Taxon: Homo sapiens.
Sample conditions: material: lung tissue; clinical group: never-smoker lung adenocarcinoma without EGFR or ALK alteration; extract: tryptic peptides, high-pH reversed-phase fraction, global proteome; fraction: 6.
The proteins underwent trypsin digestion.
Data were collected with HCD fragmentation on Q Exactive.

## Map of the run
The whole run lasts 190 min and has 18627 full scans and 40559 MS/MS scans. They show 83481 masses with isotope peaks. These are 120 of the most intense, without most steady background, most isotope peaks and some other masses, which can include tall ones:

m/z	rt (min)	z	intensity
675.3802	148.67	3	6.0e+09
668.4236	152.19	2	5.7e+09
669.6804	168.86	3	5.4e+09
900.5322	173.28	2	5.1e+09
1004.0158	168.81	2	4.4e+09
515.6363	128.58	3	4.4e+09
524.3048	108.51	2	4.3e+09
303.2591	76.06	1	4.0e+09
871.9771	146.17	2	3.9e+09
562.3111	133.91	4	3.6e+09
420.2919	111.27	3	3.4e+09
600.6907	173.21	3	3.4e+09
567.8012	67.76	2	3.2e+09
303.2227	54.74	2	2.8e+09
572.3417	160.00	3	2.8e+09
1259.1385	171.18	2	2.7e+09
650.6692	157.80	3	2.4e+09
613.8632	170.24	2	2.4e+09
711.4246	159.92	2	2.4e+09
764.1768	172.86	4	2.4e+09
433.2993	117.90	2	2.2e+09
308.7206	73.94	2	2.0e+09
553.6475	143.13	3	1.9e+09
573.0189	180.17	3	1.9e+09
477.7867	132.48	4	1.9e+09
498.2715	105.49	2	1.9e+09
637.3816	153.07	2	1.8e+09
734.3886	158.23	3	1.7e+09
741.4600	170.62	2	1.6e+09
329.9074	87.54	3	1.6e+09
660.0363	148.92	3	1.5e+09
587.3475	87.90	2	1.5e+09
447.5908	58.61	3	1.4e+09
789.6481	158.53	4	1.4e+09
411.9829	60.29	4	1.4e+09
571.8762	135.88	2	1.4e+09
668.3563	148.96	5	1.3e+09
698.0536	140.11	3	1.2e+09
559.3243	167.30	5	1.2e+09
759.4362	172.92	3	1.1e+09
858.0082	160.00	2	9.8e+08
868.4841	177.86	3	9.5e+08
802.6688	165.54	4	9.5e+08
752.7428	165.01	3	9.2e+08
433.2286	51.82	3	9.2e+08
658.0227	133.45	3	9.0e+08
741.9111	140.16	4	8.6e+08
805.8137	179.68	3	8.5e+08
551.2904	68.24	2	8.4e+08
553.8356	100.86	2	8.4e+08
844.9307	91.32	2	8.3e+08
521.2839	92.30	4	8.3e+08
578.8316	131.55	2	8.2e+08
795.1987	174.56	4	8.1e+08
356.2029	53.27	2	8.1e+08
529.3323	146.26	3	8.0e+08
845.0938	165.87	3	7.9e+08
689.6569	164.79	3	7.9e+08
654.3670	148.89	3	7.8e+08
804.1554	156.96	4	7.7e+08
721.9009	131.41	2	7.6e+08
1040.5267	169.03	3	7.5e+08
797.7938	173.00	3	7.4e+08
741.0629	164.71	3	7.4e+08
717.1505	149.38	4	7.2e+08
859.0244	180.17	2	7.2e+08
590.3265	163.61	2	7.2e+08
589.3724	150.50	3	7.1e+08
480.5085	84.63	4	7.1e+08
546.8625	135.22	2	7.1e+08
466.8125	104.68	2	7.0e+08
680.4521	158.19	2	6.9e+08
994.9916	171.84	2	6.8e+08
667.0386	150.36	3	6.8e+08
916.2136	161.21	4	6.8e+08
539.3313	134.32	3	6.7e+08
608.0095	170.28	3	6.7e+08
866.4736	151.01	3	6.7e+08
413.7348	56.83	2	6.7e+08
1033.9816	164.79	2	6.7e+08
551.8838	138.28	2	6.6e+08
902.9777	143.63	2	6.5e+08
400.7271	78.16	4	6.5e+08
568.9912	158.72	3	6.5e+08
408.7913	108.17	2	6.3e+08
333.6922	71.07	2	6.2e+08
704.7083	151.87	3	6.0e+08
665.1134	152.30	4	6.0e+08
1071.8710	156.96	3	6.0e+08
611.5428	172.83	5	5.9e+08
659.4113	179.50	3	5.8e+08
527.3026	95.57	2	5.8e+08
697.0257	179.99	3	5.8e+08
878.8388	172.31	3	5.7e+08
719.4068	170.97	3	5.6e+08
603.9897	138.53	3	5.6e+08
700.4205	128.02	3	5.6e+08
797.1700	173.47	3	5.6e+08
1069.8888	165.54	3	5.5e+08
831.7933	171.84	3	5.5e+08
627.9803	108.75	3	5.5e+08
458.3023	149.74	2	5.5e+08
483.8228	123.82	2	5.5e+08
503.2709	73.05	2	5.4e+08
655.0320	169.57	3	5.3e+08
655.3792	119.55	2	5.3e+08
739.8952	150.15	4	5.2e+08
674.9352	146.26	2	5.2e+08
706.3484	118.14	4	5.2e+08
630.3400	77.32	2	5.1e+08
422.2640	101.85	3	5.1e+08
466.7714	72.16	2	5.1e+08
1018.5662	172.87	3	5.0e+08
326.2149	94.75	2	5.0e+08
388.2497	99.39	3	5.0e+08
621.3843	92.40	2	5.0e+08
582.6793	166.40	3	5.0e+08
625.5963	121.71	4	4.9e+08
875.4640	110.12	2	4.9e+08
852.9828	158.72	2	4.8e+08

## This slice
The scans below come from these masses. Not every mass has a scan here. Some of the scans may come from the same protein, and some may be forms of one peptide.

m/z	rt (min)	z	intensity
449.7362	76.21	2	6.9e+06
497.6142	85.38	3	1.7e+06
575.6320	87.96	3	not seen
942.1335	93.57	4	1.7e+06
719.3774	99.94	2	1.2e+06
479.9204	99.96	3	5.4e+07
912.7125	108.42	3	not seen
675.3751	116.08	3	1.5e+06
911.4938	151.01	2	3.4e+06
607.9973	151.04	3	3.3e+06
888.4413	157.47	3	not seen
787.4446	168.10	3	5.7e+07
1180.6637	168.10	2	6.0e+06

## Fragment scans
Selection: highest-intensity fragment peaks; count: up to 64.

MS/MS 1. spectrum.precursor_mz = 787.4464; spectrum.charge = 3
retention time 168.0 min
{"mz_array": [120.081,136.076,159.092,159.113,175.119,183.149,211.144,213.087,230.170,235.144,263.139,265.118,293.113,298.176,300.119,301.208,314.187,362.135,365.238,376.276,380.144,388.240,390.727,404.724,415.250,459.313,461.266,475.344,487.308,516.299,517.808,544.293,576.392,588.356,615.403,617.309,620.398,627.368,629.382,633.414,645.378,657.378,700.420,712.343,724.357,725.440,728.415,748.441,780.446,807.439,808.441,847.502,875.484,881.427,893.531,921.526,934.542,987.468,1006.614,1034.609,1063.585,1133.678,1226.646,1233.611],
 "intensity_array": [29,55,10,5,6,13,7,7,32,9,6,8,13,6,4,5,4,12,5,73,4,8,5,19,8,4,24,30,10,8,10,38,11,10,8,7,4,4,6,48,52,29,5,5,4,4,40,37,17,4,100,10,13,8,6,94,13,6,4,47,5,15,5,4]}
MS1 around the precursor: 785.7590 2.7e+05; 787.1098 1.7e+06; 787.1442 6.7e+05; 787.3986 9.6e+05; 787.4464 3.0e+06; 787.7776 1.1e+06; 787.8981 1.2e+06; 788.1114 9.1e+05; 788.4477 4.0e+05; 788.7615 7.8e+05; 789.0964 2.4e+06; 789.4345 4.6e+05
Assignment: [+229.1629]-ASVTGYLLVYESVDGTVK[+229.1629] via the M+1 peak
Match confidence: 99%
Not ruled out: -
Protein: Tenascin (TNC, P24821)
Interpreted peaks: 136.076 is Y immonium, 230.170 is tag ion, 235.144 is int(VY-CO), 263.139 is int(VY), 265.118 is int(YE-CO), 293.113 is int(YE), 301.208 is b1, 362.135 is int(YES-H2O), 376.276 is y1, 380.144 is int(YES), 388.240 is b2, 415.250 is y6-H2O 2+, 459.313 is a3, 475.344 is y2, 487.308 is b3, 576.392 is y3, 588.356 is b4, 615.403 is y4-H2O, 627.368 is b5-H2O, 633.414 is y4, 645.378 is b5, 748.441 is y5, 780.446 is a6, 808.441 is b6, 847.502 is y6, 893.531 is a7, 921.526 is b7, 934.542 is y7, 1006.614 is a8, 1034.609 is b8, 1063.585 is y8, 1133.678 is b9, 1226.646 is y9

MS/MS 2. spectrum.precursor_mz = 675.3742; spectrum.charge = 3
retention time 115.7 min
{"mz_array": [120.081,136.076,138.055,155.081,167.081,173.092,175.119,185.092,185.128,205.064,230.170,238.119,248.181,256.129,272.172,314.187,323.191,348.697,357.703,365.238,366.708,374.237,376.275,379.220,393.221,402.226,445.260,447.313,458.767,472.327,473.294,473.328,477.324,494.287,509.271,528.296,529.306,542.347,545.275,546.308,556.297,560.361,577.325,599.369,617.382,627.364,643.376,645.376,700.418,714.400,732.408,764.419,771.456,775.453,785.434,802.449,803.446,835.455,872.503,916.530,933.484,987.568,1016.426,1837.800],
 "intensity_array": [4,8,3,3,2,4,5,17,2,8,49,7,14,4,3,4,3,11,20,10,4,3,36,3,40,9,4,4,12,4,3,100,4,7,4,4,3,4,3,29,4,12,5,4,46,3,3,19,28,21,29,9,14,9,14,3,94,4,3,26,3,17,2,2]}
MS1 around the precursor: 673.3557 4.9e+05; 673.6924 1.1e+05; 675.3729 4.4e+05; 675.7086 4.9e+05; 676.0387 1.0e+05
Assignment: [+229.1629]-SQTVSAIATTAM[+15.9949]GSPK[+229.1629]
Match confidence: 99%
Not ruled out: -
Protein: Tenascin (TNC, P24821)
Interpreted peaks: 155.081 is int(AT-H2O), 167.081 is int(SP-H2O), 173.092 is int(AT), 185.092 is int(SP), 185.128 is int(AI), 205.064 is int(M[+15.9949]G), 230.170 is tag ion, 272.172 is y3-NH3 2+, 376.275 is y1, 445.260 is b2, 473.328 is y2, 528.296 is b3-H2O, 542.347 is y3-H2O, 546.308 is b3, 560.361 is y3, 599.369 is y4-H2O, 617.382 is y4, 627.364 is b4-H2O, 645.376 is b4, 700.418 is y5-CH4SO, 714.400 is b5-H2O, 732.408 is b5, 764.419 is y5, 771.456 is y6-CH4SO, 775.453 is a6, 785.434 is b6-H2O, 803.446 is b6, 835.455 is y6, 872.503 is y7-CH4SO, 916.530 is b7, 987.568 is b8

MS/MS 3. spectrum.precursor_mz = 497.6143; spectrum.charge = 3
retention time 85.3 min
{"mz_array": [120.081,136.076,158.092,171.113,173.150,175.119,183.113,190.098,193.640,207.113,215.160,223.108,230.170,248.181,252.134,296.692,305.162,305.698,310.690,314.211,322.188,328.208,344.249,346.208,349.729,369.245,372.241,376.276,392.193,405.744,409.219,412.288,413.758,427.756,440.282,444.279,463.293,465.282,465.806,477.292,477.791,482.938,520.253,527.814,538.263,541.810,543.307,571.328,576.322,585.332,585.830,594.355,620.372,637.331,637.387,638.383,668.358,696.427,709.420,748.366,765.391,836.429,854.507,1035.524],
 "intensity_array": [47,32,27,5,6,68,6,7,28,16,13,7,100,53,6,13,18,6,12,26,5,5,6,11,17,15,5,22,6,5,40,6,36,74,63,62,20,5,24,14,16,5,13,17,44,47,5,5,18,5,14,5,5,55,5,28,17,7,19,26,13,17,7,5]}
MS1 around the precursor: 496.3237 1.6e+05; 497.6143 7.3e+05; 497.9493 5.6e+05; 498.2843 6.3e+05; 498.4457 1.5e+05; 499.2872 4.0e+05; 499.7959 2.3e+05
Assignment: [+229.1629]-RAPTAQVESFR
Match confidence: 99%
Not ruled out: -
Protein: Tenascin (TNC, P24821)
Interpreted peaks: 120.081 is F immonium, 158.092 is y1-NH3, 175.119 is y1, 193.640 is b1 2+, 230.170 is tag ion, 305.162 is y2-NH3, 322.188 is y2, 328.208 is b4 2+, 392.193 is y3-NH3, 409.219 is y3, 427.756 is b6 2+, 440.282 is b2-NH3, 477.292 is b7 2+, 477.791 is b7 2+ M+1, 520.253 is y4-H2O, 538.263 is y4, 541.810 is b8 2+, 576.322 is b9-H2O 2+, 585.332 is b9 2+, 637.331 is y5, 638.383 is b4-NH3, 709.420 is b5-NH3, 748.366 is y6-NH3, 765.391 is y6, 836.429 is y7, 854.507 is b6

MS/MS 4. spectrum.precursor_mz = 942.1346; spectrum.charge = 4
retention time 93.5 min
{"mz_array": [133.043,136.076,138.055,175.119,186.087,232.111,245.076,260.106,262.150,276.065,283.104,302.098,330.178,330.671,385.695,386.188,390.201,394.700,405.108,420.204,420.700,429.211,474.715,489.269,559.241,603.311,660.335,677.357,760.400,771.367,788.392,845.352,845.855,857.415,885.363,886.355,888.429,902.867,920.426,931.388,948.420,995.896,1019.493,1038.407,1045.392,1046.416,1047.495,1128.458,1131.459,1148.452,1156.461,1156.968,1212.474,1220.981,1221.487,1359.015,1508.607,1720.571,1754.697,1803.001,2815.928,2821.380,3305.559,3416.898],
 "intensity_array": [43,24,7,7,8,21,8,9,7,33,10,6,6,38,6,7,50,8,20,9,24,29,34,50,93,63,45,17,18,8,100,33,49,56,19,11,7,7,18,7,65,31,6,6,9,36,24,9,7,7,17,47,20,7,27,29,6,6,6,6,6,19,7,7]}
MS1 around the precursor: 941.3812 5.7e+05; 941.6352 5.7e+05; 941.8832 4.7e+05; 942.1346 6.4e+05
Assignment: [+229.1629]-C[+57.0215]VNGQC[+57.0215]VC[+57.0215]DEGYTGEDC[+57.0215]SQLRC[+57.0215]PNDC[+57.0215]HSR via the M+3 peak
Match confidence: 99%
Not ruled out: -
Protein: Tenascin (TNC, P24821)
Interpreted peaks: 133.043 is C(cam) immonium, 136.076 is Y immonium, 175.119 is y1, 186.087 is int(GQ), 232.111 is int(C[+57.0215]V-CO), 245.076 is int(DE), 260.106 is int(C[+57.0215]V), 262.150 is y2, 276.065 is int(C[+57.0215]D), 302.098 is int(DEG), 390.201 is b1, 405.108 is int(C[+57.0215]DE), 489.269 is b2, 559.241 is y4, 603.311 is b3, 660.335 is b4, 760.400 is a5, 771.367 is b5-NH3, 788.392 is b5, 845.352 is y13 2+, 845.855 is y13 2+ M+1, 885.363 is y7, 902.867 is y14 2+, 920.426 is a6, 931.388 is b6-NH3, 948.420 is b6, 995.896 is y16 2+, 1019.493 is a7, 1045.392 is y8, 1046.416 is y17 2+, 1047.495 is b7, 1156.461 is y19 2+, 1156.968 is y19 2+ M+1, 1212.474 is y20-NH3 2+, 1220.981 is y20 2+, 1221.487 is y20 2+ M+1, 1508.607 is b11, 1754.697 is b13-H2O

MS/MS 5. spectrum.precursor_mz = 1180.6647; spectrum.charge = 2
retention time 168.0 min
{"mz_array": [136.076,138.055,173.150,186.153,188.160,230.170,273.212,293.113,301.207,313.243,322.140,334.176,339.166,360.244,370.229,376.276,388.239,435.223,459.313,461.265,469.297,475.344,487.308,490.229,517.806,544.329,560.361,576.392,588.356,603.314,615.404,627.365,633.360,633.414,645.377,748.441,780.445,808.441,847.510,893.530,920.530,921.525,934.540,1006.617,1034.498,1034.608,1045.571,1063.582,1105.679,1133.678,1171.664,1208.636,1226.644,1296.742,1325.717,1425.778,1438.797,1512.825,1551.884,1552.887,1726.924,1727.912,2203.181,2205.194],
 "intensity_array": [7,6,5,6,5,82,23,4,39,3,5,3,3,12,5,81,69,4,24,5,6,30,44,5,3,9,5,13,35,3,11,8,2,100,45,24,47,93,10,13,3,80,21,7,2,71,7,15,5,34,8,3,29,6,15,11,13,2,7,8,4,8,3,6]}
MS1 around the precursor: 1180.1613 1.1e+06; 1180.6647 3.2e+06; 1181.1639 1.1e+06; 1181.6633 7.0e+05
Assignment: [+229.1629]-ASVTGYLLVYESVDGTVK[+229.1629] via the M+1 peak
Match confidence: 99%
Not ruled out: -
Protein: Tenascin (TNC, P24821)
Interpreted peaks: 136.076 is Y immonium, 230.170 is tag ion, 273.212 is a1, 293.113 is int(YE), 301.207 is b1, 322.140 is int(TGY), 334.176 is int(GYL), 360.244 is a2, 370.229 is b2-H2O, 376.276 is y1, 388.239 is b2, 435.223 is int(TGYL), 459.313 is a3, 469.297 is b3-H2O, 475.344 is y2, 487.308 is b3, 560.361 is a4, 576.392 is y3, 588.356 is b4, 615.404 is y4-H2O, 627.365 is b5-H2O, 633.414 is y4, 645.377 is b5, 748.441 is y5, 780.445 is a6, 808.441 is b6, 847.510 is y6, 893.530 is a7, 921.525 is b7, 934.540 is y7, 1006.617 is a8, 1034.608 is b8, 1045.571 is y8-H2O, 1063.582 is y8, 1105.679 is a9, 1133.678 is b9, 1208.636 is y9-H2O, 1226.644 is y9, 1296.742 is b10, 1325.717 is y10, 1425.778 is b11, 1438.797 is y11, 1512.825 is b12, 1551.884 is y12, 1552.887 is y12 M+1, 1726.924 is b14

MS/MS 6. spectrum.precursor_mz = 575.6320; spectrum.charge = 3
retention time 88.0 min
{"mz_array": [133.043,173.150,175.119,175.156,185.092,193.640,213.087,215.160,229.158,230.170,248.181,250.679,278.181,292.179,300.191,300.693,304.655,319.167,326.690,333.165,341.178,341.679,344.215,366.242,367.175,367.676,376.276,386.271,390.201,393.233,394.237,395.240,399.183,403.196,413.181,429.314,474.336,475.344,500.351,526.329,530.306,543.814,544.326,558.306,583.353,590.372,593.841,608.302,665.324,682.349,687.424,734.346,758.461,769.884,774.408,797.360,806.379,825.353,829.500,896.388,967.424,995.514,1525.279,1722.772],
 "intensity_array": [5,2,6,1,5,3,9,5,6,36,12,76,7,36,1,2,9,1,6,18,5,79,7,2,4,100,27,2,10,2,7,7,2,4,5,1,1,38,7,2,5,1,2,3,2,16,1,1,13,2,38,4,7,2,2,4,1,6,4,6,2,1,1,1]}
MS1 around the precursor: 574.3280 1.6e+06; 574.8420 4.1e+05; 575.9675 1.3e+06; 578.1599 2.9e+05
Assignment: [+229.1629]-RAC[+47.9847]GC[+57.0215]AAAPDVK[+229.1629]
Match confidence: 90%
Not ruled out: -
Protein: Tenascin (TNC, P24821)
Interpreted peaks: 133.043 is C(cam) immonium, 193.640 is b1 2+, 229.158 is b2 2+, 230.170 is tag ion, 304.655 is b3 2+, 333.165 is b4 2+, 344.215 is y4 2+, 376.276 is y1, 386.271 is b1, 413.181 is b5 2+, 429.314 is a2, 475.344 is y2, 590.372 is y3, 608.302 is b3, 665.324 is b4, 687.424 is y4, 758.461 is y5, 797.360 is a5, 825.353 is b5, 829.500 is y6, 896.388 is b6, 967.424 is b7

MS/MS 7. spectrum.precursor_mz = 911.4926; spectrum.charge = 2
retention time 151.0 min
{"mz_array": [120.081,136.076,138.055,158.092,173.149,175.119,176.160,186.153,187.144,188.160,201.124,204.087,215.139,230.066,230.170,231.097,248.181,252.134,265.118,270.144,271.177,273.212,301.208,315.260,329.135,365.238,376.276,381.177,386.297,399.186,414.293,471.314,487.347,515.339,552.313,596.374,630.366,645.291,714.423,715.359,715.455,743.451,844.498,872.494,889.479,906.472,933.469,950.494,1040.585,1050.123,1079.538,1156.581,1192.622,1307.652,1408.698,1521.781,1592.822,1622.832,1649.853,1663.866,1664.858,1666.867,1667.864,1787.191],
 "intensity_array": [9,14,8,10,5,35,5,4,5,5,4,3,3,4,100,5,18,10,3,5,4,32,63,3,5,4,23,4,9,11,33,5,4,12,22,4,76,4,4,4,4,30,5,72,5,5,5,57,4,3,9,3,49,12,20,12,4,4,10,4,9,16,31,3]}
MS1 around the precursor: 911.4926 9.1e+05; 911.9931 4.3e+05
Assignment: [+229.1629]-ALTDLEPATEYTLR
Match confidence: 99%
Not ruled out: -
Protein: Tenascin (TNC, P24821)
Interpreted peaks: 136.076 is Y immonium, 158.092 is y1-NH3, 175.119 is y1, 187.144 is int(LT-CO), 215.139 is int(LT), 230.170 is tag ion, 231.097 is int(TE), 252.134 is int(PAT-H2O), 265.118 is int(YT), 270.144 is int(PAT), 271.177 is y2-NH3, 273.212 is a1, 301.208 is b1, 386.297 is a2, 399.186 is int(EPAT), 414.293 is b2, 487.347 is a3, 515.339 is b3, 552.313 is y4, 630.366 is b4, 715.455 is a5, 743.451 is b5, 844.498 is a6, 872.494 is b6, 933.469 is y8-NH3, 950.494 is y8, 1040.585 is b8, 1079.538 is y9, 1192.622 is y10, 1307.652 is y11, 1408.698 is y12, 1521.781 is y13

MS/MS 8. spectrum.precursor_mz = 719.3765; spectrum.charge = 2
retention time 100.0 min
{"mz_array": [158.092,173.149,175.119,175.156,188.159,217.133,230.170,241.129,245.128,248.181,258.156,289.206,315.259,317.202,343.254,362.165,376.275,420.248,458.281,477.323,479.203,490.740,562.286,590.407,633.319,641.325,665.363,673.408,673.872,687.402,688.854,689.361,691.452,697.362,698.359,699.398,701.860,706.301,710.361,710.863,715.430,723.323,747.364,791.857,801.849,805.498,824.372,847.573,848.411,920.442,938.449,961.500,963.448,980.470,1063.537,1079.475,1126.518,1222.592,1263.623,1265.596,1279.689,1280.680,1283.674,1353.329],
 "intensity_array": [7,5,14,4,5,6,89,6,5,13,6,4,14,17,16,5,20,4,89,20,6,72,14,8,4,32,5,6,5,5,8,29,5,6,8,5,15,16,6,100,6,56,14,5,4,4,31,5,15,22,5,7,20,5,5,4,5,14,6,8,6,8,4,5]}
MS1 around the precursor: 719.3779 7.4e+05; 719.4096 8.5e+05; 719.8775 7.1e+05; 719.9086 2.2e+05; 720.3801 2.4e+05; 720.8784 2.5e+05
Assignment: [+229.1629]-LDTRPFC[+57.0215]SGR
Match confidence: 90%
Not ruled out: -
Protein: Tenascin (TNC, P24821)
Interpreted peaks: 158.092 is y1-NH3, 175.119 is y1, 217.133 is int(PF-CO), 230.170 is tag ion, 245.128 is int(PF), 258.156 is int(TR), 315.259 is a1, 343.254 is b1, 362.165 is y6 2+, 458.281 is b2, 479.203 is y4, 490.740 is y8 2+, 706.301 is y6-NH3, 710.863 is p-NH3 2+, 715.430 is b4, 723.323 is y6, 963.448 is y8-NH3, 980.470 is y8, 1263.623 is b9

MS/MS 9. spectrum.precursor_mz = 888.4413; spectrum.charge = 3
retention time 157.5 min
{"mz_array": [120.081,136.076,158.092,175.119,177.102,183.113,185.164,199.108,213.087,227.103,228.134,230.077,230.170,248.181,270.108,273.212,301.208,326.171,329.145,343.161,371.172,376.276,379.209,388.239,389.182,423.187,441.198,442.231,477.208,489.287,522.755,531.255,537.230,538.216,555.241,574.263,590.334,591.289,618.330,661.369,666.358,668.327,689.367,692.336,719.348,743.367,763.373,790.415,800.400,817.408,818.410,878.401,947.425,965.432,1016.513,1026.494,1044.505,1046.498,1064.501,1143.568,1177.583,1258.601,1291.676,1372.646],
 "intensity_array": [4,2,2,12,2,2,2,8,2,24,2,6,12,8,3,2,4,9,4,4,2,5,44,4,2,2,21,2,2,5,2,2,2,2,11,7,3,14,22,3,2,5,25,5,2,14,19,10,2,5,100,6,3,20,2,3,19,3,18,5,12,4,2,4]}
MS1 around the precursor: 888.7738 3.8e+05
Assignment: [+229.1629]-ASTEAEPEVDNLLVSDATPDGFR via the M+1 peak
Match confidence: 99%
Not ruled out: -
Protein: a variant or close relative of Tenascin (TNC, P24821)
Interpreted peaks: 120.081 is F immonium, 158.092 is y1-NH3, 175.119 is y1, 199.108 is int(TP), 213.087 is int(PD), 227.103 is int(EP), 228.134 is int(NL), 230.077 is int(DN), 230.170 is tag ion, 270.108 is int(PDG), 273.212 is a1, 301.208 is b1, 326.171 is int(PEV), 329.145 is int(VDN), 343.161 is int(DNL), 379.209 is y3, 388.239 is b2, 441.198 is int(PEVD), 442.231 is int(VDNL), 477.208 is y4-NH3, 489.287 is b3, 555.241 is int(PEVDN), 574.263 is y5-NH3, 590.334 is a4, 591.289 is y5, 618.330 is b4, 661.369 is a5, 668.327 is int(PEVDNL), 689.367 is b5, 692.336 is y6, 763.373 is y7, 790.415 is a6, 800.400 is b6-H2O, 818.410 is b6, 878.401 is y8, 947.425 is y9-H2O, 965.432 is y9, 1016.513 is a8, 1026.494 is b8-H2O, 1044.505 is b8, 1046.498 is y10-H2O, 1064.501 is y10, 1143.568 is b9, 1177.583 is y11, 1258.601 is b10, 1372.646 is b11

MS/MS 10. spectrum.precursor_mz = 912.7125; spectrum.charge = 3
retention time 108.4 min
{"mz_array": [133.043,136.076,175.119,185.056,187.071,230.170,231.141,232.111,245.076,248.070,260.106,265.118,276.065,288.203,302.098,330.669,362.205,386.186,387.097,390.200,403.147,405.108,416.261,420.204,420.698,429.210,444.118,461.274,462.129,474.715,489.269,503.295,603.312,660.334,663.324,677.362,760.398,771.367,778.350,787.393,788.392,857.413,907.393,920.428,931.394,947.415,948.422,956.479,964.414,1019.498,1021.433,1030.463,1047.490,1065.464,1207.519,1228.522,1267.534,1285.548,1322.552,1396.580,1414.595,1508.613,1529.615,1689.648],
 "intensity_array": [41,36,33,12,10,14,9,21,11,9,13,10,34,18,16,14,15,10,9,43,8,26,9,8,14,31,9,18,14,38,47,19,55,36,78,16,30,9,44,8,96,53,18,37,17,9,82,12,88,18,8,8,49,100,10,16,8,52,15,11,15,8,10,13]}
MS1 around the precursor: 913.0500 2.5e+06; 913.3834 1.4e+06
Assignment: [+229.1629]-C[+57.0215]VNGQC[+57.0215]VC[+57.0215]DEGYTGEDC[+57.0215]SQLR
Match confidence: 99%
Not ruled out: -
Protein: Tenascin (TNC, P24821)
Interpreted peaks: 133.043 is C(cam) immonium, 136.076 is Y immonium, 175.119 is y1, 187.071 is int(EG), 230.170 is tag ion, 232.111 is int(C[+57.0215]V-CO), 245.076 is int(DE), 248.070 is int(C[+57.0215]S), 260.106 is int(C[+57.0215]V), 265.118 is int(YT), 276.065 is int(C[+57.0215]D), 288.203 is y2, 302.098 is int(DEG), 362.205 is a1, 387.097 is int(C[+57.0215]DE-H2O), 390.200 is b1, 403.147 is int(TGED), 405.108 is int(C[+57.0215]DE), 416.261 is y3, 461.274 is a2, 462.129 is int(C[+57.0215]DEG), 489.269 is b2, 503.295 is y4, 603.312 is b3, 660.334 is b4, 663.324 is y5, 760.398 is a5, 771.367 is b5-NH3, 778.350 is y6, 788.392 is b5, 907.393 is y7, 920.428 is a6, 931.394 is b6-NH3, 948.422 is b6, 964.414 is y8, 1019.498 is a7, 1030.463 is b7-NH3, 1047.490 is b7, 1065.464 is y9, 1207.519 is b8, 1228.522 is y10, 1267.534 is y11-H2O, 1285.548 is y11, 1322.552 is b9, 1396.580 is y12-H2O, 1414.595 is y12, 1508.613 is b11, 1529.615 is y13, 1689.648 is y14

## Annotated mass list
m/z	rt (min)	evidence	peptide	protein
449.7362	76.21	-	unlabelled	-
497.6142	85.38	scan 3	[+229.1629]-RAPTAQVESFR	TNC
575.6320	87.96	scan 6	[+229.1629]-RAC[+47.9847]GC[+57.0215]AAAPDVK[+229.1629]	TNC
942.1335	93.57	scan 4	[+229.1629]-C[+57.0215]VNGQC[+57.0215]VC[+57.0215]DEGYTGEDC[+57.0215]SQLRC[+57.0215]PNDC[+57.0215]HSR via the M+3 peak	TNC
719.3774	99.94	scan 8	[+229.1629]-LDTRPFC[+57.0215]SGR	TNC
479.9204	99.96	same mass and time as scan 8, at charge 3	[+229.1629]-LDTRPFC[+57.0215]SGR	TNC
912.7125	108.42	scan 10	[+229.1629]-C[+57.0215]VNGQC[+57.0215]VC[+57.0215]DEGYTGEDC[+57.0215]SQLR	TNC
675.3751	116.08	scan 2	[+229.1629]-SQTVSAIATTAM[+15.9949]GSPK[+229.1629]	TNC
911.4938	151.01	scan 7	[+229.1629]-ALTDLEPATEYTLR	TNC
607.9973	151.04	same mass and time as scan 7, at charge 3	[+229.1629]-ALTDLEPATEYTLR	TNC
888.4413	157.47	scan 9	[+229.1629]-ASTEAEPEVDNLLVSDATPDGFR via the M+1 peak	a variant or close relative of TNC
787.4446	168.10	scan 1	[+229.1629]-ASVTGYLLVYESVDGTVK[+229.1629] via the M+1 peak	TNC
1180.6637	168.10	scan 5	[+229.1629]-ASVTGYLLVYESVDGTVK[+229.1629] via the M+1 peak	TNC

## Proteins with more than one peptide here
- Scans 1, 2, 3, 4, 5, 6, 7, 8, 9 and 10: 9 peptides of Tenascin (TNC, P24821) or of its close relatives.